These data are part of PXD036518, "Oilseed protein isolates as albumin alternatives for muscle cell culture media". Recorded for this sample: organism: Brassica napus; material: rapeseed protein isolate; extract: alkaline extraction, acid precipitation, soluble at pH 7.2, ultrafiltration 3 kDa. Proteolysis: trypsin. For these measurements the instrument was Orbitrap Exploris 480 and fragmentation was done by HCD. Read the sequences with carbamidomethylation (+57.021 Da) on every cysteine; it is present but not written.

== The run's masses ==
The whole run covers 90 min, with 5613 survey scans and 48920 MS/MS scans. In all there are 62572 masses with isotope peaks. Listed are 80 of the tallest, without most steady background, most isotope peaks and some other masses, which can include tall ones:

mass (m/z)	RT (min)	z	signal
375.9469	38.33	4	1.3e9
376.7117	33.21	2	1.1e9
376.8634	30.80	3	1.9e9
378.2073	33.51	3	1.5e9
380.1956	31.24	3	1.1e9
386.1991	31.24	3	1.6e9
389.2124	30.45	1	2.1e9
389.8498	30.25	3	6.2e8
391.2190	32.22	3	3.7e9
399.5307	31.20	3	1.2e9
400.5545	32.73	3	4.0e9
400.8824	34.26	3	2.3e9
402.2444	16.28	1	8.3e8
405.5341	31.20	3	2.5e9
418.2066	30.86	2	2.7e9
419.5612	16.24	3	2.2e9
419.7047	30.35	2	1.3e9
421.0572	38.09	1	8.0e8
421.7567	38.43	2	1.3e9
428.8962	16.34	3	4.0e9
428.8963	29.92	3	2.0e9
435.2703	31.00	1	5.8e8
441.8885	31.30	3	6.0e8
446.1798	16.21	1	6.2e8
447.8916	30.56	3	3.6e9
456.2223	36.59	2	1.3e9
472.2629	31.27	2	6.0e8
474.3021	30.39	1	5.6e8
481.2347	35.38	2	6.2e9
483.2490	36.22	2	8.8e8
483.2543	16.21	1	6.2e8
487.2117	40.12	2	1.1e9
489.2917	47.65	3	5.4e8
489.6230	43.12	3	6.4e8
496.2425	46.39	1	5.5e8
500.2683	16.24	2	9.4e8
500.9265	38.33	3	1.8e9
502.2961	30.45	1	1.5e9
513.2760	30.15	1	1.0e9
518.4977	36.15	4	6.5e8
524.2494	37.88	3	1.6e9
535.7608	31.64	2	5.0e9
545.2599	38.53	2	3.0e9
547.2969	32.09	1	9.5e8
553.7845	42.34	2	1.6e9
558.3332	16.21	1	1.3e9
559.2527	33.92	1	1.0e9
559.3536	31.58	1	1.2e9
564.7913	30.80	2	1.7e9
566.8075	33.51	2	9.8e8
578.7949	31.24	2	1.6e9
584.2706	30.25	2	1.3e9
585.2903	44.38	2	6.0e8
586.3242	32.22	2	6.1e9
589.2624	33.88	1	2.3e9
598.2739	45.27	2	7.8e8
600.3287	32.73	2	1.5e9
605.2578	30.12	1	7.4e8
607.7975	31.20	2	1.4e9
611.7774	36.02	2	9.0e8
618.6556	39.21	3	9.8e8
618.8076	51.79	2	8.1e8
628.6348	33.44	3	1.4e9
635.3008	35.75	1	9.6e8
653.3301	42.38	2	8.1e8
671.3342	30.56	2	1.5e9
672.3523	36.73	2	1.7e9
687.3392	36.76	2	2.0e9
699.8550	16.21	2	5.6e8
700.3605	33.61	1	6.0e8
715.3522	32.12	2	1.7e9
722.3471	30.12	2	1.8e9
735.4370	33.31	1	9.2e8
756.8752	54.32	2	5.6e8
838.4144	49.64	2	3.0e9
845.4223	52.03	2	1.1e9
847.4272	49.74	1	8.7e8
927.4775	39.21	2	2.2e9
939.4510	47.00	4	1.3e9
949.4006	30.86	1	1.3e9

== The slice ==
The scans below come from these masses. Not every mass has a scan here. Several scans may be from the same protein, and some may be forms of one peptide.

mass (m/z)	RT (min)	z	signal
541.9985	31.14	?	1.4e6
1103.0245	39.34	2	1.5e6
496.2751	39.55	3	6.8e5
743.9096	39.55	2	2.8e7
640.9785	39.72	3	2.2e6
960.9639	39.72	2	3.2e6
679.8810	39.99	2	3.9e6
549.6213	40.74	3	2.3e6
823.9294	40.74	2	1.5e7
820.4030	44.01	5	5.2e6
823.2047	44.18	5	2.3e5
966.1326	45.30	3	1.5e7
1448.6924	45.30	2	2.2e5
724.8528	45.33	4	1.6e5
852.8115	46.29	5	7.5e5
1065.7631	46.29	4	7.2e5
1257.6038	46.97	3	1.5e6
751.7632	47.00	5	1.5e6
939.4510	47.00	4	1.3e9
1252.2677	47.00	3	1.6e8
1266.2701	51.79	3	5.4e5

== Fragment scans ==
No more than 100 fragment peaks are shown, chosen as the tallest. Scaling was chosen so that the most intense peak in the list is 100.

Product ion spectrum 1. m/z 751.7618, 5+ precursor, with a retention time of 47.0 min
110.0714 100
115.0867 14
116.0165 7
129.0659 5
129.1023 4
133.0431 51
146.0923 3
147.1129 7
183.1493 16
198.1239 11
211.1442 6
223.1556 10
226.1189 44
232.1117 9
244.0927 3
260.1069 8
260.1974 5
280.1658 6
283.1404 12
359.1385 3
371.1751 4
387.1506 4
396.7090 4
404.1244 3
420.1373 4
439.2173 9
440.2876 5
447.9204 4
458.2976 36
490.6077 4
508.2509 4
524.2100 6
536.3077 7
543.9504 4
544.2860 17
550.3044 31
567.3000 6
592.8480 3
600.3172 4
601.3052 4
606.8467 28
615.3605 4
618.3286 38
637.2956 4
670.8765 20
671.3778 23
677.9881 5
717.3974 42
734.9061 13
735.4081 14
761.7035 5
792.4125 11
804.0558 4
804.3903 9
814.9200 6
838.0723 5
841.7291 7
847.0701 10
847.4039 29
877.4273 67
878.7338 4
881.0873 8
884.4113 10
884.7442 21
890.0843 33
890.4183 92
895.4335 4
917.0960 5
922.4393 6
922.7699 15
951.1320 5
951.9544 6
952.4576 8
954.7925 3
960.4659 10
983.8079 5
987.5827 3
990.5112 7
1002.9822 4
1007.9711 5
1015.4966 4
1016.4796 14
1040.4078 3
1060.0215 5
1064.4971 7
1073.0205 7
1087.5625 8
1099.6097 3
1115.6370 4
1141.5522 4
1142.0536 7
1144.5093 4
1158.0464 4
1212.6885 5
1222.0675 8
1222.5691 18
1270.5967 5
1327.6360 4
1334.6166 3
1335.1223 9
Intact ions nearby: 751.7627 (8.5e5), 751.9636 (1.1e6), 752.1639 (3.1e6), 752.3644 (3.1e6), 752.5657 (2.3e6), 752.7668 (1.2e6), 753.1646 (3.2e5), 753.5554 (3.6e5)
Marked peaks:
y1 +K	147.1129
y2 +L	260.1974
y4 +PT	458.2976
y5 +C	618.3286
y6 +V	717.3974
y7 +C	877.4273
y7++	439.2173
y8 +L	990.5112
y9 +P	1087.5625
y9++	544.2860
b2 +PQ	226.1189
b3 +G	283.1404
b5 +PQ	508.2509
b7 +QR	792.4125
b7++	396.7090
b10 +PPL	1099.6097
b10++	550.3044
b11 +L	1212.6885
b11++	606.8467
b12++ +Q	670.8765
b13++ +Q	734.9061
b14++ +C	814.9200
b16++ +CN	951.9544
b17++ +E	1016.4796
b18++ +L	1073.0205
b19++ +H	1141.5522
b20+++ +Q	804.0558
b21+++ +E	847.0701
b22++ +E	1334.6166
b22+++	890.0843
b23+++ +P	922.4393
y1-H2O	129.1023
y4-H2O	440.2876
y5-H2O	600.3172
y5-NH3	601.3052
y11-H2O	1327.6360
b17-NH3++	1007.9711
a2	198.1239
internal PL-CO	183.1493
internal PL	211.1442
internal CV-CO	232.1117
internal NE	244.0927
internal CV	260.1069
internal CPT	359.1385
internal PLC	371.1751
internal QEE	387.1506
internal CNE	404.1244
internal CVC	420.1373
internal HQEE	524.2100
imm(H)	110.0714
imm(C(cam))	133.0431
b12++ isotope	671.3778
b13++ isotope	735.4081
b20+++ isotope	804.3903
b21+++ isotope	847.4039
b22+++ isotope	890.4183
b23+++ isotope	922.7699
b16++ isotope	952.4576
b19++ isotope	1142.0536
b22++ isotope	1335.1223
Best match: PQGPQQRPPLLQQCCNELHQEEPLCVCPTLK
How sure: secure
Protein: Napin (NAP1, P17333) (or a close relative)

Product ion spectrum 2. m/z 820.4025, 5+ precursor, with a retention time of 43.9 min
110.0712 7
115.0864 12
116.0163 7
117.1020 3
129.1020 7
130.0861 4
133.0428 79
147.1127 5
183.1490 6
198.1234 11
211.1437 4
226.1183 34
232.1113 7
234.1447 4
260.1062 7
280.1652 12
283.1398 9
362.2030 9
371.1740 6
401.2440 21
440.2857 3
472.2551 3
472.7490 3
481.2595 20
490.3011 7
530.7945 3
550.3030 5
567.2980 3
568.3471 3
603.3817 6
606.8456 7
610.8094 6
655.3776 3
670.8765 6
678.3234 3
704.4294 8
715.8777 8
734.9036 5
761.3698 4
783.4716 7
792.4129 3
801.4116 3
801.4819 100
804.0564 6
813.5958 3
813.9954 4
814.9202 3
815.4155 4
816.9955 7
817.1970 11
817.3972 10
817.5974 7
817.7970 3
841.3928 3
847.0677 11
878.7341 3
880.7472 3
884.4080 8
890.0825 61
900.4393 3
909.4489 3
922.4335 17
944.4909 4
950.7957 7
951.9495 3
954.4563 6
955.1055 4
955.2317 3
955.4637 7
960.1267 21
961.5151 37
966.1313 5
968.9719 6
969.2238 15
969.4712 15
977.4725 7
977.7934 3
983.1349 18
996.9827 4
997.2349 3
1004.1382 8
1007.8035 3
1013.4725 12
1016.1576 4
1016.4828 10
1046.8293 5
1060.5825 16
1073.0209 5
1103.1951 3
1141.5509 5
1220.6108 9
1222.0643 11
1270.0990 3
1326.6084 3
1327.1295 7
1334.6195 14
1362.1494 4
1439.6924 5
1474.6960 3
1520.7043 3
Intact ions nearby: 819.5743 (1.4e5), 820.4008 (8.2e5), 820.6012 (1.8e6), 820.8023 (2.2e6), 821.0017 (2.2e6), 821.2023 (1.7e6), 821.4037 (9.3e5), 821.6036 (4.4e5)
Against scan 1, the neutral mass is about 343.20 Da heavier. The peaks in common include scan 1's b18++, b19++, b20+++, b21+++, b22++, b22+++, b23+++ and y1. Shifted by that mass, divided by the ion's charge: scan 1's y5 to 961.5151 (y9 here), y6 to 1060.5825 (y10 here), y7 to 1220.6108 (y11 here), y7++ to 610.8094 (y11++ here), y9++ to 715.8777 (y13++ here).
Marked peaks:
y1 +K	147.1127
y2 +S	234.1447
y4 +GA	362.2030
y5 +K	490.3011
y6 +L	603.3817
y7 +T	704.4294
y8 +P	801.4819
y8++	401.2440
y9 +C	961.5151
y9++	481.2595
y10 +V	1060.5825
y10++	530.7945
y11 +C	1220.6108
y11++	610.8094
y13++ +PL	715.8777
y17++	977.4725
b2 +PQ	226.1183
b3 +G	283.1398
b7	792.4129
b10++ +PPL	550.3030
b11++ +L	606.8456
b12++ +Q	670.8765
b13++ +Q	734.9036
b14++ +C	814.9202
b16++ +CN	951.9495
b17++ +E	1016.4828
b18++ +L	1073.0209
b19++ +H	1141.5509
b19+++	761.3698
b20+++ +Q	804.0564
b21++ +E	1270.0990
b21+++	847.0677
b22++ +E	1334.6195
b22+++	890.0825
b23+++ +P	922.4335
b24++ +L	1439.6924
b24+++	960.1267
b25+++ +C	1013.4725
y1-H2O	129.1020
y1-NH3	130.0861
y8-H2O	783.4716
y9-NH3	944.4909
y9-H2O++	472.2551
y9-NH3++	472.7490
y16-NH3++	900.4393
y17-NH3++	968.9719
a2	198.1234
p-NH3^5	816.9955
internal PL-CO	183.1490
internal PL	211.1437
internal CV-CO	232.1113
internal CV	260.1062
internal PLC	371.1740
internal PTLK	440.2857
internal PTLKGA	568.3471
imm(H)	110.0712
imm(C(cam))	133.0428
b14++ isotope	815.4155
p-NH3^5 isotope	817.1970
p-NH3^5 2nd isotope	817.3972
p-NH3^5 3rd isotope	817.5974
Best match: PQGPQQRPPLLQQCCNELHQEEPLCVCPTLKGASK
How sure: secure
Protein: Napin (NAP1, P17333) (or a close relative)

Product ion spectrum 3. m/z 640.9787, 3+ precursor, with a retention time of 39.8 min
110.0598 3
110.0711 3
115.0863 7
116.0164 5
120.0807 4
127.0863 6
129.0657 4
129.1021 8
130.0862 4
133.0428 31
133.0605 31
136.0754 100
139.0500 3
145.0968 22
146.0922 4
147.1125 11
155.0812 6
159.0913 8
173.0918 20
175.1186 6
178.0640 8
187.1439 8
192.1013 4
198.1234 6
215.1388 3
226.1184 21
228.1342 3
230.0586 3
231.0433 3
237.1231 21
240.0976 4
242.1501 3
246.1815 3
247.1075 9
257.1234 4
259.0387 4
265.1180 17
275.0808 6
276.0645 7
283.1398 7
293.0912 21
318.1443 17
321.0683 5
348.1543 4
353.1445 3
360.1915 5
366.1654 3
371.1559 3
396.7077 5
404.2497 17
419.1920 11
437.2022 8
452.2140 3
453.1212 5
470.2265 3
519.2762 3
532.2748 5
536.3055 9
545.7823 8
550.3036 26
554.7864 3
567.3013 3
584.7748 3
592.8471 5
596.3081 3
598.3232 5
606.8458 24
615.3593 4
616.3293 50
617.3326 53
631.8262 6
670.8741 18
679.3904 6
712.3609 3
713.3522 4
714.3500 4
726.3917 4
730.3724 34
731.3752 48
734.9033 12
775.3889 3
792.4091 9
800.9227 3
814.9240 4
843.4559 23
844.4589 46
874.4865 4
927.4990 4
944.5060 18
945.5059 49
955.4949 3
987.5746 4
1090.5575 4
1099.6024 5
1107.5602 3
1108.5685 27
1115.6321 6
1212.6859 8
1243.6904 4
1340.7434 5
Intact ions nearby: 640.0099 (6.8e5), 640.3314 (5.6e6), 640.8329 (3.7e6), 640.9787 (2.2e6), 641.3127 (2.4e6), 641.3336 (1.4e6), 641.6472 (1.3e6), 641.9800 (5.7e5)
Relative to scan 1, this peptide measures about 1833.86 Da lighter. Recurring here: that scan's b7++, b10, b10++, b11, b11++, b12++, b13++ and b14++.
Marked peaks:
y1 +N	133.0605
y2 +C	293.0912
y3 +C	453.1212
b2 +PQ	226.1184
b3 +G	283.1398
b7	792.4091
b7++	396.7077
b10 +PPL	1099.6024
b10++	550.3036
b11 +L	1212.6859
b11++	606.8458
b12 +Q	1340.7434
b12++	670.8741
b13++ +Q	734.9033
b14++ +C	814.9240
y2-H2O	275.0808
y2-NH3	276.0645
b7-NH3	775.3889
b13-NH3++	726.3917
a2	198.1234
imm(C(cam))	133.0428
Best match: PQGPQQRPPLLQQCCN
How sure: secure
Protein: Napin (NAP1, P17333) (or a close relative)

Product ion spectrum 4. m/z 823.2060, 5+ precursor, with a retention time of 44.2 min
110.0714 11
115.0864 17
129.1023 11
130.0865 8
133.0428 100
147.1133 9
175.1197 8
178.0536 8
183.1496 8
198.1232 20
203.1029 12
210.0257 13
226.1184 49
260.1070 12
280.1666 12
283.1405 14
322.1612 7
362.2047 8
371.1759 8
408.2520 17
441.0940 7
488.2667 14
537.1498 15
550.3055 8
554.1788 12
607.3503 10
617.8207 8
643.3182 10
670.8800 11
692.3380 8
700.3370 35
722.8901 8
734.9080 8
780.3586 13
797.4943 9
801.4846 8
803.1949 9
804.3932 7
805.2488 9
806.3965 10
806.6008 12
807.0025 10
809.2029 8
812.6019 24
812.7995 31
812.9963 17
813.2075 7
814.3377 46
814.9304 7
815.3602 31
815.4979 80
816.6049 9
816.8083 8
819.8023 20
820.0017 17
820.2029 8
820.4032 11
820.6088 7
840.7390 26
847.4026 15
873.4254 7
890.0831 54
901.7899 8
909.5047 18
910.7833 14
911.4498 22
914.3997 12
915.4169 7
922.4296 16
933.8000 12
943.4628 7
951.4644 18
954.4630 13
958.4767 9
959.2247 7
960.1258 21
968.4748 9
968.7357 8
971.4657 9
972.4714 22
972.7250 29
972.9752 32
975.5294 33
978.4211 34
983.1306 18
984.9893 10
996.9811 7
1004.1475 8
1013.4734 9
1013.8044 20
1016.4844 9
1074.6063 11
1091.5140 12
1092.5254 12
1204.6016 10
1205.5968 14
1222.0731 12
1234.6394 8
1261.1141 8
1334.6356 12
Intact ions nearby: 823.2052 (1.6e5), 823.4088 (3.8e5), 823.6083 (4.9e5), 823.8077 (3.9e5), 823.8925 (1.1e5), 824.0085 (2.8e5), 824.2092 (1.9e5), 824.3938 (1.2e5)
Marked peaks:
y1 +K	147.1133
y4 +GAS	362.2047
y8	815.4979
y8++	408.2520
y9 +C	975.5294
y9++	488.2667
y10 +V	1074.6063
y11 +C	1234.6394
y11++	617.8207
y13++ +PL	722.8901
b2 +PQ	226.1184
b3 +G	283.1405
b10++	550.3055
b12++ +LQ	670.8800
b13++ +Q	734.9080
b14++ +C	814.9304
b17++ +CNE	1016.4844
b20++ +LHQ	1205.5968
b22++ +EE	1334.6356
b22+++	890.0831
b23+++ +P	922.4296
b24+++ +L	960.1258
b25+++ +C	1013.4734
y1-H2O	129.1023
y1-NH3	130.0865
y8-H2O	797.4943
b14-NH3++	806.3965
b21-H2O++	1261.1141
a2	198.1232
p-NH3^5	819.8023
internal PLC	371.1759
imm(H)	110.0714
imm(C(cam))	133.0428
p-NH3^5 isotope	820.0017
p-NH3^5 2nd isotope	820.2029
p-NH3^5 3rd isotope	820.4032
b25+++ isotope	1013.8044
Best match: PQGPQQRPPLLQQCCNELHQEEPLCVCPTLK(me)GASK
How sure: outside chance
Protein: Napin (NAP1, P17333) (or a close relative), if the peptide is right

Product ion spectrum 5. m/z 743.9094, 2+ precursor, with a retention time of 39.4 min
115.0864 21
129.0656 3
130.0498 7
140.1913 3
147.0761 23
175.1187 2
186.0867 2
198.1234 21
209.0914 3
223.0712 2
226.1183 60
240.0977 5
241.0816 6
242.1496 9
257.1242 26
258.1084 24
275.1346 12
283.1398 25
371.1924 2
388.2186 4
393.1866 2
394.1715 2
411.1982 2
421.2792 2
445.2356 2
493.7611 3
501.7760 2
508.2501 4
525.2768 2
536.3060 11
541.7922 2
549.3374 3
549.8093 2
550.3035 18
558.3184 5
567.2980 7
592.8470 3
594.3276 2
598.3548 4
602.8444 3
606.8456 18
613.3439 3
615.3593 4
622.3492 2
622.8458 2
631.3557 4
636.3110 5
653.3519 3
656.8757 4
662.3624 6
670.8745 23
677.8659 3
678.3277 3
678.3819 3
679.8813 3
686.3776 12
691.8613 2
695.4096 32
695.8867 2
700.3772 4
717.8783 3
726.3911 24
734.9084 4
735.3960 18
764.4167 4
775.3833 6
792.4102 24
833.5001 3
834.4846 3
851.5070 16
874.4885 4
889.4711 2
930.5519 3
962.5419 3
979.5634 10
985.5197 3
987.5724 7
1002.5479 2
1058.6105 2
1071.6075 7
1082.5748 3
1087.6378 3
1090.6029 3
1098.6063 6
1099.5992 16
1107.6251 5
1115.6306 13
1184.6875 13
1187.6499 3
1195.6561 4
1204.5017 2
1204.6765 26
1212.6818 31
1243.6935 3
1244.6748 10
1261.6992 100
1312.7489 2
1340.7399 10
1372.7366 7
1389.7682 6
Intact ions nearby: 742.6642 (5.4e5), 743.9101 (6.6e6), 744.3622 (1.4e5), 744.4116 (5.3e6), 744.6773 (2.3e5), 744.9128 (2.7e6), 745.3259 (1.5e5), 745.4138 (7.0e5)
Compared with scan 3, this peptide measures about 434.11 Da lighter. Shared peaks include that scan's b3, b7, b10, b10++, b11, b11++, b12 and b12++.
Marked peaks:
y1 +Q	147.0761
y2 +Q	275.1346
y3 +L	388.2186
y5 +PL	598.3548
y6 +P	695.4096
y7 +R	851.5070
y8 +Q	979.5634
y9 +Q	1107.6251
y10 +P	1204.6765
y10++	602.8444
y11 +G	1261.6992
y11++	631.3557
y12 +Q	1389.7682
b2 +PQ	226.1183
b3 +G	283.1398
b5 +PQ	508.2501
b6 +Q	636.3110
b7 +R	792.4102
b8 +P	889.4711
b8++	445.2356
b9++ +P	493.7611
b10 +L	1099.5992
b10++	550.3035
b11 +L	1212.6818
b11++	606.8456
b12 +Q	1340.7399
b12++	670.8745
y1-H2O	129.0656
y1-NH3	130.0498
y2-H2O	257.1242
y2-NH3	258.1084
y3-NH3	371.1924
y6-NH3	678.3819
y7-NH3	834.4846
y8-NH3	962.5419
y9-NH3	1090.6029
y10-NH3	1187.6499
y10-NH3++	594.3276
y11-NH3	1244.6748
y11-NH3++	622.8458
y12-NH3	1372.7366
b2-NH3	209.0914
b7-NH3	775.3833
b10-NH3	1082.5748
b10-NH3++	541.7922
b11-NH3	1195.6561
b12-NH3++	662.3624
a2	198.1234
a7	764.4167
a10	1071.6075
a11	1184.6875
a12	1312.7489
p-H2O++	734.9084
p-NH3++	735.3960
internal QG	186.0867
internal LQ	242.1496
internal QGPQ	411.1982
internal PPLL	421.2792
internal PPLLQ	549.3374
Best match: PQGPQQRPPLLQQ
How sure: secure
Protein: Napin (NAP1, P17333) (or a close relative)

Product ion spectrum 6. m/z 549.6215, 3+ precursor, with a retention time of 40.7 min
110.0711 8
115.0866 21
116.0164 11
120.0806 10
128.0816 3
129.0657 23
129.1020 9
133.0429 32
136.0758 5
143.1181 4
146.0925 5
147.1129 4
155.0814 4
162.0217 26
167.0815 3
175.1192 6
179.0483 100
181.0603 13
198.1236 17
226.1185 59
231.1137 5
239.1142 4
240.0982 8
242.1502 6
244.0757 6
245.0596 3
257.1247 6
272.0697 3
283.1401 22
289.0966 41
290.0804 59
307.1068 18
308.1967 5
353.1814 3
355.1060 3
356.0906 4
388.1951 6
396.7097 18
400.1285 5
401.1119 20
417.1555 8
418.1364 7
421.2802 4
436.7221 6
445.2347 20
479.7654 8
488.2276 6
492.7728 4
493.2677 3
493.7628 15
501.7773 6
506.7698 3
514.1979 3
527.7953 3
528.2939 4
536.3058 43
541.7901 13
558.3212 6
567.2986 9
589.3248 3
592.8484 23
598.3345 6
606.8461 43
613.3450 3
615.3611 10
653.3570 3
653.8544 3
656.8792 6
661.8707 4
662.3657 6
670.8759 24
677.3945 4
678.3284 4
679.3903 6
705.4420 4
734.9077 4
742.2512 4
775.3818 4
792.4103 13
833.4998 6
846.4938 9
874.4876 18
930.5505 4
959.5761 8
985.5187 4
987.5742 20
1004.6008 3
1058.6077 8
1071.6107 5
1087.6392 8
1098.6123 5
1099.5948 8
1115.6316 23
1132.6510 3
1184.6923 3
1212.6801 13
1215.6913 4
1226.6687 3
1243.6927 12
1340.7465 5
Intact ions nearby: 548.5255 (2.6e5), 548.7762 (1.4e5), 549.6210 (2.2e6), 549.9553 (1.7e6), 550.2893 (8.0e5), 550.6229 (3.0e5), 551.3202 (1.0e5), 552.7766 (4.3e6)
Against scan 5, the neutral mass is about 160.04 Da heavier. The peaks in common include that scan's b7, b8++, b9++, b10, b11, b11++, b12 and b12++. Moved by the same mass: scan 5's y1 to 307.1068 (y2 here).
Marked peaks:
y1 +C	179.0483
y2 +Q	307.1068
b2 +PQ	226.1185
b3 +G	283.1401
b7	792.4103
b7++	396.7097
b8++ +P	445.2347
b9++ +P	493.7628
b10 +L	1099.5948
b11 +L	1212.6801
b11++	606.8461
b12 +Q	1340.7465
b12++	670.8759
b13++ +Q	734.9077
y2-H2O	289.0966
y2-NH3	290.0804
y3-H2O	417.1555
y3-NH3	418.1364
b7-NH3	775.3818
b7-NH3++	388.1951
b8-NH3++	436.7221
b10-NH3++	541.7901
b11-NH3++	598.3345
b12-H2O++	661.8707
b12-NH3++	662.3657
a2	198.1236
a10	1071.6107
a11	1184.6923
internal GP	155.0814
internal LQ	242.1502
internal QQ	257.1247
internal PPL	308.1967
internal PPLL	421.2802
internal PPLLQQ	677.3945
imm(C(cam))	133.0429
Best match: PQGPQQRPPLLQQC
How sure: secure
Protein: Napin (NAP1, P17333) (or a close relative)

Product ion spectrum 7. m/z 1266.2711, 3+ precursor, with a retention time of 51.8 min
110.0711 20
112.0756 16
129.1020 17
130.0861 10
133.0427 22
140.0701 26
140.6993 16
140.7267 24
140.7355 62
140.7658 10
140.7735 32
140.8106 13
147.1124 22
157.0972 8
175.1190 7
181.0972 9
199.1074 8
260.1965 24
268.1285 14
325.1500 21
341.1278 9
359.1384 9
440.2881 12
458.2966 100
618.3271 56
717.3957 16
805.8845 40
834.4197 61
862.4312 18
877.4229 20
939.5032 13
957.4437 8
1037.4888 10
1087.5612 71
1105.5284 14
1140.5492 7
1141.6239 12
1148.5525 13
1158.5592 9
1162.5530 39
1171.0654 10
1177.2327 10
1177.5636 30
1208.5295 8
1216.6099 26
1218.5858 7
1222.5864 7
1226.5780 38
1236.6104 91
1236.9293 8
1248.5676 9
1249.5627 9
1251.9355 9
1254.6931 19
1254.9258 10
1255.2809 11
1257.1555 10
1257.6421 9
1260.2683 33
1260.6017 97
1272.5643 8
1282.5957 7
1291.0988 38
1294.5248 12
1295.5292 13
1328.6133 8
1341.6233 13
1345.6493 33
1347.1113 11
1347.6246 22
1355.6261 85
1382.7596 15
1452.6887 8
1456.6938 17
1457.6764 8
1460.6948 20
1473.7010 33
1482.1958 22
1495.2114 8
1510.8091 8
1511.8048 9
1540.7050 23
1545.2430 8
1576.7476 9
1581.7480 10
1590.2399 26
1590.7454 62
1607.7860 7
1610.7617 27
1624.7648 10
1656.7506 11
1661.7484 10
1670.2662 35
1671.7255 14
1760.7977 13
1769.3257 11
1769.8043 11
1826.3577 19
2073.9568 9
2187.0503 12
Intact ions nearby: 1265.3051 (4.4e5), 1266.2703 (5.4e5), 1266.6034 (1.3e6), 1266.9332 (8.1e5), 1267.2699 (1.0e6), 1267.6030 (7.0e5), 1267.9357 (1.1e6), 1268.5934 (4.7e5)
Relative to scan 1, the neutral mass is about 42.02 Da heavier. Recurring here: scan 1's y1, y2, y4, y5, y6, y7 and y9. Shifted by that mass, divided by the ion's charge: that scan's b3 to 325.1500, b7 to 834.4197, b11 to 1254.6931, b17++ to 1037.4888, b19++ to 1162.5530.
Marked peaks:
y1 +K	147.1124
y2 +L	260.1965
y4 +PT	458.2966
y5 +C	618.3271
y6 +V	717.3957
y7 +C	877.4229
y9 +PL	1087.5612
y10 +E	1216.6099
y11 +E	1345.6493
y12 +Q	1473.7010
y13 +H	1610.7617
y13++	805.8845
y14++ +L	862.4312
y21++	1328.6133
y24++ +PPL	1482.1958
y29+++	1177.2327
b1 +(ac)-P	140.0701
b2 +Q	268.1285
b3 +G	325.1500
b7	834.4197
b11	1254.6931
b12 +Q	1382.7596
b13 +Q	1510.8091
b17	2073.9568
b17++	1037.4888
b18 +L	2187.0503
b19++ +H	1162.5530
b20++ +Q	1226.5780
b21++ +E	1291.0988
b22++ +E	1355.6261
b24++ +PL	1460.6948
b25++ +C	1540.7050
b26++ +V	1590.2399
b27++ +C	1670.2662
y1-H2O	129.1020
y1-NH3	130.0861
y4-H2O	440.2881
b21-NH3++	1282.5957
b22-NH3++	1347.1113
b27-NH3++	1661.7484
b29-NH3++	1760.7977
a1	112.0756
p-H2O+++	1260.2683
p-NH3+++	1260.6017
internal PT-H2O	181.0972
internal PT	199.1074
internal CPT-H2O	341.1278
internal CPT	359.1384
imm(H)	110.0711
imm(C(cam))	133.0427
y29+++ isotope	1177.5636
b22-NH3++ isotope	1347.6246
b13 isotope	1511.8048
b26++ isotope	1590.7454
Best match: (ac)-PQGPQQRPPLLQQCCNELHQEEPLCVCPTLK
How sure: secure
Protein: Napin (NAP1, P17333) (or a close relative)

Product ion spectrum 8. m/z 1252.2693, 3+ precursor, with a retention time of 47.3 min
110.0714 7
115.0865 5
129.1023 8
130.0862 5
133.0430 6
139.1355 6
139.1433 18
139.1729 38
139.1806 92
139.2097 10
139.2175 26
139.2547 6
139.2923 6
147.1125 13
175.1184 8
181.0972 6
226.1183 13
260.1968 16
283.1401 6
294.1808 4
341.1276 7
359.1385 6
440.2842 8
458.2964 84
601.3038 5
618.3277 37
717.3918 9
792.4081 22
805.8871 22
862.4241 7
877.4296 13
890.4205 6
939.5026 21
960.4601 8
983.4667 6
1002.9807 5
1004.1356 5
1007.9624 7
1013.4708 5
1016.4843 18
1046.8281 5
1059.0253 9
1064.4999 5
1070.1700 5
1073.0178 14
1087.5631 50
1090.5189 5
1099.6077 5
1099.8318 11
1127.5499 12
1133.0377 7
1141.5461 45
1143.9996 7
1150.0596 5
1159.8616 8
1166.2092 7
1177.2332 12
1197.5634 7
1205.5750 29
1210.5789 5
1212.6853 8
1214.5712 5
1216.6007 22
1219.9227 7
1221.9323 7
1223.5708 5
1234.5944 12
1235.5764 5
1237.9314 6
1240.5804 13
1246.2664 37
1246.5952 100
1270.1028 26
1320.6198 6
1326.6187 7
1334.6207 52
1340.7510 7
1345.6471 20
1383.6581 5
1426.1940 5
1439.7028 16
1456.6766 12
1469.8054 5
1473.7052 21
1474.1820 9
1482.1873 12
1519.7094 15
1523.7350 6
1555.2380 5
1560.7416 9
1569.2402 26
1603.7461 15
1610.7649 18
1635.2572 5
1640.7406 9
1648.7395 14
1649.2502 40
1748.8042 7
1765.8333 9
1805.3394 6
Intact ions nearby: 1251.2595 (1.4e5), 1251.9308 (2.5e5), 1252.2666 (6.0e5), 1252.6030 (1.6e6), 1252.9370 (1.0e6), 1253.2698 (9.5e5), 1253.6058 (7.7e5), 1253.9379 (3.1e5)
Same neutral mass as scan 1, at another charge and at about the same time. The peaks in common include that scan's b22++, y1, y2, y4, y5, y6, y7 and y9.
Marked peaks:
y1 +K	147.1125
y2 +L	260.1968
y4 +PT	458.2964
y5 +C	618.3277
y6 +V	717.3918
y7 +C	877.4296
y9 +PL	1087.5631
y10 +E	1216.6007
y11 +E	1345.6471
y12 +Q	1473.7052
y13 +H	1610.7649
y13++	805.8871
y14++ +L	862.4241
y18++	1143.9996
y24++	1482.1873
y29+++	1177.2332
y30+++ +Q	1219.9227
b2 +PQ	226.1183
b3 +G	283.1401
b7	792.4081
b10 +PPL	1099.6077
b11 +L	1212.6853
b12 +Q	1340.7510
b17++	1016.4843
b18++ +L	1073.0178
b19++ +H	1141.5461
b20++ +Q	1205.5750
b21++ +E	1270.1028
b22++ +E	1334.6207
b24++ +PL	1439.7028
b25++ +C	1519.7094
b26++ +V	1569.2402
b27++ +C	1649.2502
y1-H2O	129.1023
y1-NH3	130.0862
y4-H2O	440.2842
y5-NH3	601.3038
y12-NH3	1456.6766
b17-NH3++	1007.9624
b18-NH3++	1064.4999
b19-NH3++	1133.0377
b27-NH3++	1640.7406
p-H2O+++	1246.2664
p-NH3+++	1246.5952
internal CPT-H2O	341.1276
internal CPT	359.1385
imm(H)	110.0714
imm(C(cam))	133.0430
Best match: PQGPQQRPPLLQQCCNELHQEEPLCVCPTLK
How sure: secure
Protein: Napin (NAP1, P17333) (or a close relative)

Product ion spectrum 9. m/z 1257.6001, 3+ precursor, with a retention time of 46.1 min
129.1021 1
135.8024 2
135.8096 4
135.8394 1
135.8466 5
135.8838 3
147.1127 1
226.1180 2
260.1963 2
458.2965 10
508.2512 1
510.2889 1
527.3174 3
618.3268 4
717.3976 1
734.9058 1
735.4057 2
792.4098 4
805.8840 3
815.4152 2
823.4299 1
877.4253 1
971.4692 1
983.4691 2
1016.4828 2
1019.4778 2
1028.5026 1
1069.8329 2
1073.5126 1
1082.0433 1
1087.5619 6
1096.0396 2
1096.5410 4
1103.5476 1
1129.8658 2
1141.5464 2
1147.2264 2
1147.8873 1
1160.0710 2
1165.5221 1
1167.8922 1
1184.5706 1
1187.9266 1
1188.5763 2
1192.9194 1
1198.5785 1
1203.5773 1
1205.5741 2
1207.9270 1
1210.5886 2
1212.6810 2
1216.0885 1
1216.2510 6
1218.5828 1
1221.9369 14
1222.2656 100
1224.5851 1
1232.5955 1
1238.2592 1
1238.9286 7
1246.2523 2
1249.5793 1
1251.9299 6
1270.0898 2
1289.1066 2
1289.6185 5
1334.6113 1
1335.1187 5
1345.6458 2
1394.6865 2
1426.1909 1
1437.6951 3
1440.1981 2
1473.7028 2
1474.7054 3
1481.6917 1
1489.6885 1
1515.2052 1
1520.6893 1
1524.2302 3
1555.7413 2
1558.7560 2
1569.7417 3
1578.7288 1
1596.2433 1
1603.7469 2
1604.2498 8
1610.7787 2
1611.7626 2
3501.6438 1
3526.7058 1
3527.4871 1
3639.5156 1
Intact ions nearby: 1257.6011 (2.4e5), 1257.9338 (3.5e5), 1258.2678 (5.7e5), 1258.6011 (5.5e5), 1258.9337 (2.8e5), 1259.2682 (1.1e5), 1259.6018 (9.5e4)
Against scan 8, the neutral mass is about 15.99 Da heavier. Recurring here: scan 8's b21++, b22++, y1, y2, y4, y5, y6 and y7. Moved by the same mass: scan 8's y9 to 1103.5476, y10 to 1232.5955, y12 to 1489.6885.
Marked peaks:
y1 +K	147.1127
y2 +L	260.1963
y4 +PT	458.2965
y5 +C	618.3268
y6 +V	717.3976
y7 +C	877.4253
y9 +P(ox)L	1103.5476
y10 +E	1232.5955
y12 +QE	1489.6885
b2 +PQ	226.1180
b5 +GPQ	508.2512
b7 +QR	792.4098
b11	1212.6810
b13++ +QQ	734.9058
b17++	1016.4828
b19++ +LH	1141.5464
b20++ +Q	1205.5741
b21++ +E	1270.0898
b22++ +E	1334.6113
y1-H2O	129.1021
y24-NH3++	1481.6917
p-NH3+++	1251.9299
b13++ isotope	735.4057
Best match: PQGPQQRPPLLQQCCNELHQEEP(ox)LCVCPTLK
How sure: favoured
Protein: Napin (NAP1, P17333) (or a close relative), if the peptide is right

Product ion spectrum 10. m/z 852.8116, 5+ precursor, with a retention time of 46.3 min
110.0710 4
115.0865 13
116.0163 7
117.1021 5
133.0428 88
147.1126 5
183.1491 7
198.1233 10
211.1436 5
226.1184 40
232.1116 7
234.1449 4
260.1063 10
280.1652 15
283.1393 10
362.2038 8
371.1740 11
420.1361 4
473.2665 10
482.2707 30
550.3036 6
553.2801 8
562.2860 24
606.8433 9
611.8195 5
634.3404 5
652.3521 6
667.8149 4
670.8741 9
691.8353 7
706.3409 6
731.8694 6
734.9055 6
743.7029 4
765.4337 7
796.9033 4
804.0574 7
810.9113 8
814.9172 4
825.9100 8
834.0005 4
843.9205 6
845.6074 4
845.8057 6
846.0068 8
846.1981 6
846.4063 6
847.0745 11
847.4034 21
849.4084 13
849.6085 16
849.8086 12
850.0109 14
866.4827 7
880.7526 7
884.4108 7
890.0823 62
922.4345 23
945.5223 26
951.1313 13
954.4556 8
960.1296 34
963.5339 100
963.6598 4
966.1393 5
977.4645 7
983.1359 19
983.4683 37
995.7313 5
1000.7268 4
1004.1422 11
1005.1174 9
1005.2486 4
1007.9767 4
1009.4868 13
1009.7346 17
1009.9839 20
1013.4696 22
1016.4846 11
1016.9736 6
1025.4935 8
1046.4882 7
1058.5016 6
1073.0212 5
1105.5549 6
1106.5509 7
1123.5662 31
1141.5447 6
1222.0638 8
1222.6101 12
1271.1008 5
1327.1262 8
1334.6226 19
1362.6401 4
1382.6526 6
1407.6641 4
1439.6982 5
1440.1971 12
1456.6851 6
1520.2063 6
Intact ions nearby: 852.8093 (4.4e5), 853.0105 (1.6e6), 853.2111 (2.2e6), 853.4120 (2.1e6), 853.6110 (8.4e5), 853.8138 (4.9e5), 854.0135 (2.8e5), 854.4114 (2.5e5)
Against scan 2, this peptide measures about 162.05 Da heavier. Shared peaks include scan 2's b22+++, b23+++, b24++, b24+++, b25+++, y1, y2 and y4. Moved by the same mass, divided by the ion's charge: that scan's y5 to 652.3521, y6 to 765.4337, y7 to 866.4827, y8 to 963.5339, y8++ to 482.2707.
Marked peaks:
y1 +K	147.1126
y2 +S	234.1449
y4 +GA	362.2038
y5 +K(hex)	652.3521
y6 +L	765.4337
y7 +T	866.4827
y8 +P	963.5339
y8++	482.2707
y9 +C	1123.5662
y9++	562.2860
y10++ +V	611.8195
y11 +C	1382.6526
y11++	691.8353
y13++ +PL	796.9033
y17++	1058.5016
y18+++ +L	743.7029
b2 +PQ	226.1184
b3 +G	283.1393
b10++	550.3036
b11++ +L	606.8433
b12++ +Q	670.8741
b13++ +Q	734.9055
b14++ +C	814.9172
b17++ +CNE	1016.4846
b18++ +L	1073.0212
b19++ +H	1141.5447
b20+++ +Q	804.0574
b21+++ +E	847.0745
b22++ +E	1334.6226
b22+++	890.0823
b23+++ +P	922.4345
b24++ +L	1439.6982
b24+++	960.1296
b25+++ +C	1013.4696
b26+++ +V	1046.4882
y5-H2O	634.3404
y8-H2O	945.5223
y8-H2O++	473.2665
y9-H2O	1105.5549
y9-NH3	1106.5509
y9-H2O++	553.2801
a2	198.1233
p-NH3^5	849.4084
internal PL-CO	183.1491
internal PL	211.1436
internal CV-CO	232.1116
internal CV	260.1063
internal PLC	371.1740
internal CVC	420.1361
imm(H)	110.0710
imm(C(cam))	133.0428
b21+++ isotope	847.4034
p-NH3^5 isotope	849.6085
p-NH3^5 2nd isotope	849.8086
p-NH3^5 3rd isotope	850.0109
b24++ isotope	1440.1971
Best match: PQGPQQRPPLLQQCCNELHQEEPLCVCPTLK(hex)GASK
How sure: probable
Protein: Napin (NAP1, P17333) (or a close relative)

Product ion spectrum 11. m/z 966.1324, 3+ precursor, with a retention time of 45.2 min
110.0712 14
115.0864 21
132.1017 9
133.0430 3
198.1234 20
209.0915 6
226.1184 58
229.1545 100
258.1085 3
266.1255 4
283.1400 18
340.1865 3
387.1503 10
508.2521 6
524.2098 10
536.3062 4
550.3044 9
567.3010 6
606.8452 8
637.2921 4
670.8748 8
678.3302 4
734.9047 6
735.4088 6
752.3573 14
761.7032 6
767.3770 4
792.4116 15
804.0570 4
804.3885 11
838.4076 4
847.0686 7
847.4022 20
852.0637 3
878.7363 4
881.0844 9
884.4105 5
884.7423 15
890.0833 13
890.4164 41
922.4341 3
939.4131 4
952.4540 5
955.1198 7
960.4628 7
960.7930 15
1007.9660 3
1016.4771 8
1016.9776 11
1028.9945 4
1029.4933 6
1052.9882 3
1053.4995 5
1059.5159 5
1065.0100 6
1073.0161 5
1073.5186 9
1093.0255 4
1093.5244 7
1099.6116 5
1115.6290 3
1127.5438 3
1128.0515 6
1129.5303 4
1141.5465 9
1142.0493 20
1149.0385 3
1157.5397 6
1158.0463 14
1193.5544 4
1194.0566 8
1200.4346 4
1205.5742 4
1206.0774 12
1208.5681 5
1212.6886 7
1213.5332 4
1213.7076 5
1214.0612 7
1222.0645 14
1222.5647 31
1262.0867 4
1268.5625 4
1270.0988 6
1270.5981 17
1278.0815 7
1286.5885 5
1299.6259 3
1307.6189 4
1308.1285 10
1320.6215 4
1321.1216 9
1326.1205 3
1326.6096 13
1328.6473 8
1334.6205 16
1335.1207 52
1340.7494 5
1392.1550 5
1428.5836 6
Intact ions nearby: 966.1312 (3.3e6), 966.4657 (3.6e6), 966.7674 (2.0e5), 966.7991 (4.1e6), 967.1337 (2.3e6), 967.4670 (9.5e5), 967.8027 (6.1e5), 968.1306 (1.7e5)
Relative to scan 1, this peptide measures about 858.40 Da lighter. Recurring here: scan 1's b11, b11++, b12++, b13++, b17++, b18++, b19++ and b22++.
Marked peaks:
y1 +L	132.1017
y2 +P	229.1545
y6	752.3573
y10	1268.5625
y11 +C	1428.5836
y17++	1052.9882
y21++	1307.6189
b2 +PQ	226.1184
b3 +G	283.1400
b5 +PQ	508.2521
b7 +QR	792.4116
b10++ +PPL	550.3044
b11 +L	1212.6886
b11++	606.8452
b12 +Q	1340.7494
b12++	670.8748
b13++ +Q	734.9047
b17++	1016.4771
b18++ +L	1073.0161
b19++ +H	1141.5465
b20++ +Q	1205.5742
b21++ +E	1270.0988
b22++ +E	1334.6205
y3-H2O	340.1865
b2-NH3	209.0915
b17-NH3++	1007.9660
a2	198.1234
p-NH3+++	960.4628
internal QEE	387.1503
internal HQEE	524.2098
imm(H)	110.0712
imm(C(cam))	133.0430
b13++ isotope	735.4088
p-NH3+++ isotope	960.7930
b17++ isotope	1016.9776
b18++ isotope	1073.5186
b19++ isotope	1142.0493
b20++ isotope	1206.0774
b21++ isotope	1270.5981
y21++ isotope	1308.1285
Best match: PQGPQQRPPLLQQCCNELHQEEPL
How sure: secure
Protein: Napin (NAP1, P17333) (or a close relative)

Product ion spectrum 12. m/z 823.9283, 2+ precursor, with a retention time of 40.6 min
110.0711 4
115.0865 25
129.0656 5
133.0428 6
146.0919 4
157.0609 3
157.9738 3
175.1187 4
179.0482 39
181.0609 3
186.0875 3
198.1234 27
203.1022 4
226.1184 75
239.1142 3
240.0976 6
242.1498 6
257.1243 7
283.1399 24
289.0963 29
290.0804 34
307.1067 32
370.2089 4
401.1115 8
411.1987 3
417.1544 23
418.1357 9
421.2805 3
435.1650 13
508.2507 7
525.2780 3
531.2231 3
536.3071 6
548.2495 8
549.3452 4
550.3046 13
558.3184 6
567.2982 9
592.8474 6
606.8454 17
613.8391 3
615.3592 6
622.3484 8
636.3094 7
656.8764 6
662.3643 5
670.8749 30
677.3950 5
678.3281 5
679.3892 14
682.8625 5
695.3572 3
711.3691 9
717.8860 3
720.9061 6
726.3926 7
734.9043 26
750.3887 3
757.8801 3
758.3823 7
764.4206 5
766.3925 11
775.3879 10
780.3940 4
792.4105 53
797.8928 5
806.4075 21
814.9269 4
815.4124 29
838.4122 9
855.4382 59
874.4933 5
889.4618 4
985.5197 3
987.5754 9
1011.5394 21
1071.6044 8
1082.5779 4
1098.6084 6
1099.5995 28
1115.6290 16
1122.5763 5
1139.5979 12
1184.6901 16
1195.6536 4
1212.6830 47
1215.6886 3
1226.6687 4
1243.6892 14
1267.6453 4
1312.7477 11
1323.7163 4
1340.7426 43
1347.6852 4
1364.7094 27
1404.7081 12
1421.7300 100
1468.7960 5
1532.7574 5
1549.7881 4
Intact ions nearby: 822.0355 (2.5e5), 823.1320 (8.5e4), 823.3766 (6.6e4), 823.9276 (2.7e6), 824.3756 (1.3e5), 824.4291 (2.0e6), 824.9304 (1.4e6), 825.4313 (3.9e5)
The same neutral mass as scan 6, at another charge and at about the same time. The peaks in common include scan 6's b10, b11, b11++, b12, b12++, b13++, y1 and y2.
Marked peaks:
y1 +C	179.0482
y2 +Q	307.1067
y3 +Q	435.1650
y4 +L	548.2495
y6 +PL	758.3823
y7 +P	855.4382
y8 +R	1011.5394
y9 +Q	1139.5979
y10 +Q	1267.6453
y11 +P	1364.7094
y11++	682.8625
y12 +G	1421.7300
y12++	711.3691
y13 +Q	1549.7881
b2 +PQ	226.1184
b3 +G	283.1399
b5 +PQ	508.2507
b6 +Q	636.3094
b7 +R	792.4105
b8 +P	889.4618
b10 +PL	1099.5995
b10++	550.3046
b11 +L	1212.6830
b11++	606.8454
b12 +Q	1340.7426
b12++	670.8749
b13 +Q	1468.7960
b13++	734.9043
y2-H2O	289.0963
y2-NH3	290.0804
y3-H2O	417.1544
y3-NH3	418.1357
y4-NH3	531.2231
y7-NH3	838.4122
y9-NH3	1122.5763
y11-NH3	1347.6852
y12-NH3	1404.7081
y13-NH3	1532.7574
b10-NH3	1082.5779
b11-NH3	1195.6536
b12-NH3	1323.7163
b12-NH3++	662.3643
b13-NH3++	726.3926
a2	198.1234
a7	764.4206
a10	1071.6044
a11	1184.6901
a12	1312.7477
p-H2O++	814.9269
p-NH3++	815.4124
internal QG	186.0875
internal LQ	242.1498
internal QQ	257.1243
internal LQQ	370.2089
internal QGPQ	411.1987
internal PPLL	421.2805
internal PPLLQQ	677.3950
imm(C(cam))	133.0428
Best match: PQGPQQRPPLLQQC
How sure: secure
Protein: Napin (NAP1, P17333) (or a close relative)

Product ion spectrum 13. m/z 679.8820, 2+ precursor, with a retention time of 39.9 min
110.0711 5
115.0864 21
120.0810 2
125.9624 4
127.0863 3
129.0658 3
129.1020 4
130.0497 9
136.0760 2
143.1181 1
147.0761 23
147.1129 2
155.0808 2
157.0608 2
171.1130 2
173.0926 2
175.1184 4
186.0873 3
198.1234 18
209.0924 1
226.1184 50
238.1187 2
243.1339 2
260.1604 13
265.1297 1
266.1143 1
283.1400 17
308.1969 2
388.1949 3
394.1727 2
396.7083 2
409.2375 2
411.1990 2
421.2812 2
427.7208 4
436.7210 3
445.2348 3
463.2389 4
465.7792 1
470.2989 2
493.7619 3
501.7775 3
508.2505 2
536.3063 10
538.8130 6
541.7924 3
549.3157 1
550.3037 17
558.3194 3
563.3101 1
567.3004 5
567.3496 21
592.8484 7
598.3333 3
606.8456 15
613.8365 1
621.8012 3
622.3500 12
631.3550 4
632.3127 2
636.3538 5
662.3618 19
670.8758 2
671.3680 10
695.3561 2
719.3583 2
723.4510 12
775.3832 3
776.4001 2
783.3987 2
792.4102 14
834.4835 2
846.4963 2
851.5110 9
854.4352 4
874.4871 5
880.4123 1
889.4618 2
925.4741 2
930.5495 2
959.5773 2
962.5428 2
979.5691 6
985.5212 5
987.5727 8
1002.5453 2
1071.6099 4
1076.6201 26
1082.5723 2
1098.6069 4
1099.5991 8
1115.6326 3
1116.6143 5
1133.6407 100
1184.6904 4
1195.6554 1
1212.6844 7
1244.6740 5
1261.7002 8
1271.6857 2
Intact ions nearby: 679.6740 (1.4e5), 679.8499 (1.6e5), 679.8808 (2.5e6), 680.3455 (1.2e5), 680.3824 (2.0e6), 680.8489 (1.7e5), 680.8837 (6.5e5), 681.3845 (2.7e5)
Against scan 5, this peptide measures about 128.05 Da lighter. Recurring here: that scan's b8, b8++, b9++, b10, b10++, b11, b11++ and y1. Shifted by that mass: scan 5's y3 to 260.1604 (y2 here), y5 to 470.2989 (y4 here), y6 to 567.3496 (y5 here), y7 to 723.4510 (y6 here), y8 to 851.5110 (y7 here).
Marked peaks:
y1 +Q	147.0761
y2 +L	260.1604
y4 +PL	470.2989
y5 +P	567.3496
y6 +R	723.4510
y7 +Q	851.5110
y8 +Q	979.5691
y9 +P	1076.6201
y9++	538.8130
y10 +G	1133.6407
y11 +Q	1261.7002
y11++	631.3550
b2 +PQ	226.1184
b3 +G	283.1400
b5 +PQ	508.2505
b7 +QR	792.4102
b7++	396.7083
b8 +P	889.4618
b8++	445.2348
b9++ +P	493.7619
b10 +L	1099.5991
b10++	550.3037
b11 +L	1212.6844
b11++	606.8456
y1-H2O	129.0658
y1-NH3	130.0497
y2-NH3	243.1339
y7-NH3	834.4835
y8-NH3	962.5428
y10-NH3	1116.6143
y11-NH3	1244.6740
b2-NH3	209.0924
b3-H2O	265.1297
b3-NH3	266.1143
b7-NH3	775.3832
b7-NH3++	388.1949
b8-NH3++	436.7210
b10-NH3	1082.5723
b10-NH3++	541.7924
b11-NH3	1195.6554
b11-NH3++	598.3333
a2	198.1234
a10	1071.6099
a11	1184.6904
p-H2O++	670.8758
p-NH3++	671.3680
internal GP-CO	127.0863
internal GP	155.0808
internal QG	186.0873
internal PPL	308.1969
internal QGPQ	411.1990
internal PPLL	421.2812
Best match: PQGPQQRPPLLQ
How sure: secure
Protein: Napin (NAP1, P17333) (or a close relative)

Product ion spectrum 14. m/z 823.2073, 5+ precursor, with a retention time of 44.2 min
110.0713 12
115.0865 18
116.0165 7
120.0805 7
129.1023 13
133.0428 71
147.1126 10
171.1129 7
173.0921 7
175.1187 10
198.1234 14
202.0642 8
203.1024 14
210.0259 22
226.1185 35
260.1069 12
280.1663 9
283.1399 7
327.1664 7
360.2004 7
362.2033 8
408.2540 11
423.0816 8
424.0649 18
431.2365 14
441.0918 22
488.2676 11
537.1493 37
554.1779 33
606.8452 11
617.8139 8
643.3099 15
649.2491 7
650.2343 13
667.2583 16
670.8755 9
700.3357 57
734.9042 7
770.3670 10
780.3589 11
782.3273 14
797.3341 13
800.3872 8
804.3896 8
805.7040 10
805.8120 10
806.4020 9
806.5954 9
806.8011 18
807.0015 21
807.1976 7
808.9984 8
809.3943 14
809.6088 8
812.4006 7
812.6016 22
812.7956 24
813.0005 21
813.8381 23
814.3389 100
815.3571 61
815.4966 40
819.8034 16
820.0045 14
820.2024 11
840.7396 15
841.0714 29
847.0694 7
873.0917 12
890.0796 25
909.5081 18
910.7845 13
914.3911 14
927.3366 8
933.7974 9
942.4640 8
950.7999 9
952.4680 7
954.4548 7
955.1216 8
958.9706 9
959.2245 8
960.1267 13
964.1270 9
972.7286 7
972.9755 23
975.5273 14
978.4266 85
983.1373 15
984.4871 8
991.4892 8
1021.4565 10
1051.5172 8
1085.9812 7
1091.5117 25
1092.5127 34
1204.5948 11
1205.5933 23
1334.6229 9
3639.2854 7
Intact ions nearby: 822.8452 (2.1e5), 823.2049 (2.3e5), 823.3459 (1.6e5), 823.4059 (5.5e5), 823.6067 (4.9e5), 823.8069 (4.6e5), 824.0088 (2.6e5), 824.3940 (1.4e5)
Marked peaks:
y1 +K	147.1126
y4 +GAS	362.2033
y8	815.4966
y8++	408.2540
y9 +C	975.5273
y9++	488.2676
y11++ +CV	617.8139
y17++	984.4871
b2 +PQ	226.1185
b3 +G	283.1399
b11++	606.8452
b12++ +Q	670.8755
b13++ +Q	734.9042
b21+++	847.0694
b22++ +E	1334.6229
b22+++	890.0796
b24+++ +PL	960.1267
y1-H2O	129.1023
y4-NH3++	173.0921
b14-NH3++	806.4020
a2	198.1234
p-NH3^5	819.8034
imm(H)	110.0713
imm(C(cam))	133.0428
p-NH3^5 isotope	820.0045
p-NH3^5 2nd isotope	820.2024
Best match: PQGPQQRPPLLQQCCNELHQEEPLCVCPTLK(me)GASK
How sure: outside chance
Protein: Napin (NAP1, P17333) (or a close relative), if the peptide is right

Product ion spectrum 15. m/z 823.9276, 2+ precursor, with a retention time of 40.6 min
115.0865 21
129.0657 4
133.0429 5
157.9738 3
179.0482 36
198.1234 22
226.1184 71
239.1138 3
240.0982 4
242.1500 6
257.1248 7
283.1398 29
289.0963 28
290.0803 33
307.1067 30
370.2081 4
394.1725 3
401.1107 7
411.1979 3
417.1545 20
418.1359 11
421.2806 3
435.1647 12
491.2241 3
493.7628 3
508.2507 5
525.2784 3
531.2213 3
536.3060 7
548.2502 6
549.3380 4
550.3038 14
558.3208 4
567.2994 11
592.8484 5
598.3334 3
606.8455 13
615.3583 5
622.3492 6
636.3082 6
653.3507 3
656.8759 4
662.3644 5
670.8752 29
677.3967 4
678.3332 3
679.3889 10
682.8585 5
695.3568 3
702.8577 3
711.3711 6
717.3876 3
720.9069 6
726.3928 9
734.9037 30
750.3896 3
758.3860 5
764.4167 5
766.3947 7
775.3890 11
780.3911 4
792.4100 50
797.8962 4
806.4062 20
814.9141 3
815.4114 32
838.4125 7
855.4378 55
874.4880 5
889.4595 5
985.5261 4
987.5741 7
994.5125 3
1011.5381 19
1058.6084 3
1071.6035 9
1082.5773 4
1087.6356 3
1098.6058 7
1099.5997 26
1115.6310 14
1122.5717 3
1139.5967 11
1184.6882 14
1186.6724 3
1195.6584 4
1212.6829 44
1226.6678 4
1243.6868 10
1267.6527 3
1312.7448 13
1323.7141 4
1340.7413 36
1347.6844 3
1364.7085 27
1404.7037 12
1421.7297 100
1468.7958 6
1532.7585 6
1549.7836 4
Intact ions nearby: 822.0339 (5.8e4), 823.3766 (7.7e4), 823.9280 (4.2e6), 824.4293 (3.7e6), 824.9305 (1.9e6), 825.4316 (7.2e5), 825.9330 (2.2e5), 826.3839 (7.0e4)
The same precursor as scan 12 and at about the same time. Recurring here: that scan's y8, y9, y10, y11, y11++, y12, y12++ and y13.
Marked peaks:
y1 +C	179.0482
y2 +Q	307.1067
y3 +Q	435.1647
y4 +L	548.2502
y6 +PL	758.3860
y7 +P	855.4378
y8 +R	1011.5381
y9 +Q	1139.5967
y10 +Q	1267.6527
y11 +P	1364.7085
y11++	682.8585
y12 +G	1421.7297
y12++	711.3711
y13 +Q	1549.7836
b2 +PQ	226.1184
b3 +G	283.1398
b5 +PQ	508.2507
b6 +Q	636.3082
b7 +R	792.4100
b8 +P	889.4595
b9++ +P	493.7628
b10 +L	1099.5997
b10++	550.3038
b11 +L	1212.6829
b11++	606.8455
b12 +Q	1340.7413
b12++	670.8752
b13 +Q	1468.7958
b13++	734.9037
y2-H2O	289.0963
y2-NH3	290.0803
y3-H2O	417.1545
y3-NH3	418.1359
y4-NH3	531.2213
y7-NH3	838.4125
y8-NH3	994.5125
y9-NH3	1122.5717
y11-NH3	1347.6844
y12-NH3	1404.7037
y12-NH3++	702.8577
y13-NH3	1532.7585
b5-NH3	491.2241
b10-NH3	1082.5773
b11-NH3	1195.6584
b11-NH3++	598.3334
b12-NH3	1323.7141
b12-NH3++	662.3644
b13-NH3++	726.3928
a2	198.1234
a7	764.4167
a10	1071.6035
a11	1184.6882
a12	1312.7448
p-H2O++	814.9141
p-NH3++	815.4114
internal LQ	242.1500
internal QQ	257.1248
internal LQQ	370.2081
internal QGPQ	411.1979
internal PPLL	421.2806
internal PPLLQ	549.3380
internal PPLLQQ	677.3967
imm(C(cam))	133.0429
Best match: PQGPQQRPPLLQQC
How sure: secure
Protein: Napin (NAP1, P17333) (or a close relative)

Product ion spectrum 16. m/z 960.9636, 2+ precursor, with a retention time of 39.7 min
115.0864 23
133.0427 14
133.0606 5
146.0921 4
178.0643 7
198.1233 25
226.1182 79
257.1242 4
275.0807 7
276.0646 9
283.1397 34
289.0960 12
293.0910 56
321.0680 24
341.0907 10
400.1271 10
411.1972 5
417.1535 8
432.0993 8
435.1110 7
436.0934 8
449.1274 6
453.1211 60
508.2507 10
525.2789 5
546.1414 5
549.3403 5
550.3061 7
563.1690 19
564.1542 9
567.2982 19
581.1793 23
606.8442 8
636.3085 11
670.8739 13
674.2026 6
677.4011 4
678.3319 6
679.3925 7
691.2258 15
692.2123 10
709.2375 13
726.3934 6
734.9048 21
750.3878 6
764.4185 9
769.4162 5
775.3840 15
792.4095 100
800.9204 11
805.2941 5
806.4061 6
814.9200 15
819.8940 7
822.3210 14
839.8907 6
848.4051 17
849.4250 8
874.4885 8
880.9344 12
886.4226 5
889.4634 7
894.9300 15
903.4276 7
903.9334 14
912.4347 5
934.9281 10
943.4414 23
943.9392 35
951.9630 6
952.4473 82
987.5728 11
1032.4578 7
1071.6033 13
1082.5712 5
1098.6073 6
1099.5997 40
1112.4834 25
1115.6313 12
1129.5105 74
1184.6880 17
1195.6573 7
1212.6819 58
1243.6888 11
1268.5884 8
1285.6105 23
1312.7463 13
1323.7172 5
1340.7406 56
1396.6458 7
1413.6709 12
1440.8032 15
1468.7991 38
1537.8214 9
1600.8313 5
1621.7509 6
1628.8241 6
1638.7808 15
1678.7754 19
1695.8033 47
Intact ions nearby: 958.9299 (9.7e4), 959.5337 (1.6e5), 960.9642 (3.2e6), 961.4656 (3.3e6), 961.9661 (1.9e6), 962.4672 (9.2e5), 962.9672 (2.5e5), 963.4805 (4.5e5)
The same neutral mass as scan 3, at another charge and at about the same time. The peaks in common include that scan's b11++, b12, b12++, b13++, b14++, y1, y2 and y3.
Marked peaks:
y1 +N	133.0606
y2 +C	293.0910
y3 +C	453.1211
y4 +Q	581.1793
y5 +Q	709.2375
y6 +L	822.3210
y8 +PL	1032.4578
y9 +P	1129.5105
y10 +R	1285.6105
y11 +Q	1413.6709
y13 +PQ	1638.7808
y13++	819.8940
y14 +G	1695.8033
y14++	848.4051
y15++ +Q	912.4347
b2 +PQ	226.1182
b3 +G	283.1397
b5 +PQ	508.2507
b6 +Q	636.3085
b7 +R	792.4095
b8 +P	889.4634
b10 +PL	1099.5997
b10++	550.3061
b11 +L	1212.6819
b11++	606.8442
b12 +Q	1340.7406
b12++	670.8739
b13 +Q	1468.7991
b13++	734.9048
b14 +C	1628.8241
b14++	814.9200
b15++ +C	894.9300
y2-H2O	275.0807
y2-NH3	276.0646
y3-H2O	435.1110
y3-NH3	436.0934
y4-H2O	563.1690
y4-NH3	564.1542
y5-NH3	692.2123
y6-NH3	805.2941
y9-NH3	1112.4834
y10-NH3	1268.5884
y11-NH3	1396.6458
y13-NH3	1621.7509
y14-NH3	1678.7754
y14-NH3++	839.8907
b7-NH3	775.3840
b10-NH3	1082.5712
b11-NH3	1195.6573
b12-NH3	1323.7172
b13-NH3++	726.3934
b14-NH3++	806.4061
b15-NH3++	886.4226
a2	198.1233
a7	764.4185
a10	1071.6033
a11	1184.6880
a12	1312.7463
a13	1440.8032
a14	1600.8313
p-H2O++	951.9630
p-NH3++	952.4473
internal QQ	257.1242
internal QC	289.0960
internal CC	321.0680
internal QGPQ	411.1972
internal QQC	417.1535
internal QCC	449.1274
internal PPLLQ	549.3403
internal PPLLQQ	677.4011
imm(C(cam))	133.0427
Best match: PQGPQQRPPLLQQCCN
How sure: secure
Protein: Napin (NAP1, P17333) (or a close relative)

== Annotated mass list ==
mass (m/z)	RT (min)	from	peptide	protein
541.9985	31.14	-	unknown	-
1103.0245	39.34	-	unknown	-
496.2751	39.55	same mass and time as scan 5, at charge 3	PQGPQQRPPLLQQ	NAP1 (or a close relative)
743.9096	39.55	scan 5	PQGPQQRPPLLQQ	NAP1 (or a close relative)
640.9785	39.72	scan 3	PQGPQQRPPLLQQCCN	NAP1 (or a close relative)
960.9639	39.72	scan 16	PQGPQQRPPLLQQCCN	NAP1 (or a close relative)
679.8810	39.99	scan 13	PQGPQQRPPLLQ	NAP1 (or a close relative)
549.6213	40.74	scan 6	PQGPQQRPPLLQQC	NAP1 (or a close relative)
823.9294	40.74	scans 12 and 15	PQGPQQRPPLLQQC	NAP1 (or a close relative)
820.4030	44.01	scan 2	PQGPQQRPPLLQQCCNELHQEEPLCVCPTLKGASK	NAP1 (or a close relative)
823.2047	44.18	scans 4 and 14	PQGPQQRPPLLQQCCNELHQEEPLCVCPTLK(me)GASK (only a guess)	NAP1 (or a close relative), if the peptide is right
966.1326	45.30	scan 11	PQGPQQRPPLLQQCCNELHQEEPL	NAP1 (or a close relative)
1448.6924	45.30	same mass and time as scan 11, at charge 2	PQGPQQRPPLLQQCCNELHQEEPL	NAP1 (or a close relative)
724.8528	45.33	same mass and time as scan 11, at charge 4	PQGPQQRPPLLQQCCNELHQEEPL	NAP1 (or a close relative)
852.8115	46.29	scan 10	PQGPQQRPPLLQQCCNELHQEEPLCVCPTLK(hex)GASK	NAP1 (or a close relative)
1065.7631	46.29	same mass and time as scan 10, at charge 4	PQGPQQRPPLLQQCCNELHQEEPLCVCPTLK(hex)GASK	NAP1 (or a close relative)
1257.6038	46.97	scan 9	PQGPQQRPPLLQQCCNELHQEEP(ox)LCVCPTLK (uncertain)	NAP1 (or a close relative), if the peptide is right
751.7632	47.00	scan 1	PQGPQQRPPLLQQCCNELHQEEPLCVCPTLK	NAP1 (or a close relative)
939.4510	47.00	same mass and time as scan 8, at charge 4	PQGPQQRPPLLQQCCNELHQEEPLCVCPTLK	NAP1 (or a close relative)
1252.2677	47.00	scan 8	PQGPQQRPPLLQQCCNELHQEEPLCVCPTLK	NAP1 (or a close relative)
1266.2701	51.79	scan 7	(ac)-PQGPQQRPPLLQQCCNELHQEEPLCVCPTLK	NAP1 (or a close relative)

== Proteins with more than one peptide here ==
- Scans 1, 2, 3, 5, 6, 7, 8, 10, 11, 12, 13, 15 and 16: 7 peptides of Napin (NAP1, P17333). These scans cover residues 92-126 of its 180 residues. Each could also come from a close relative. Scans 4, 9 and 14 may belong here too.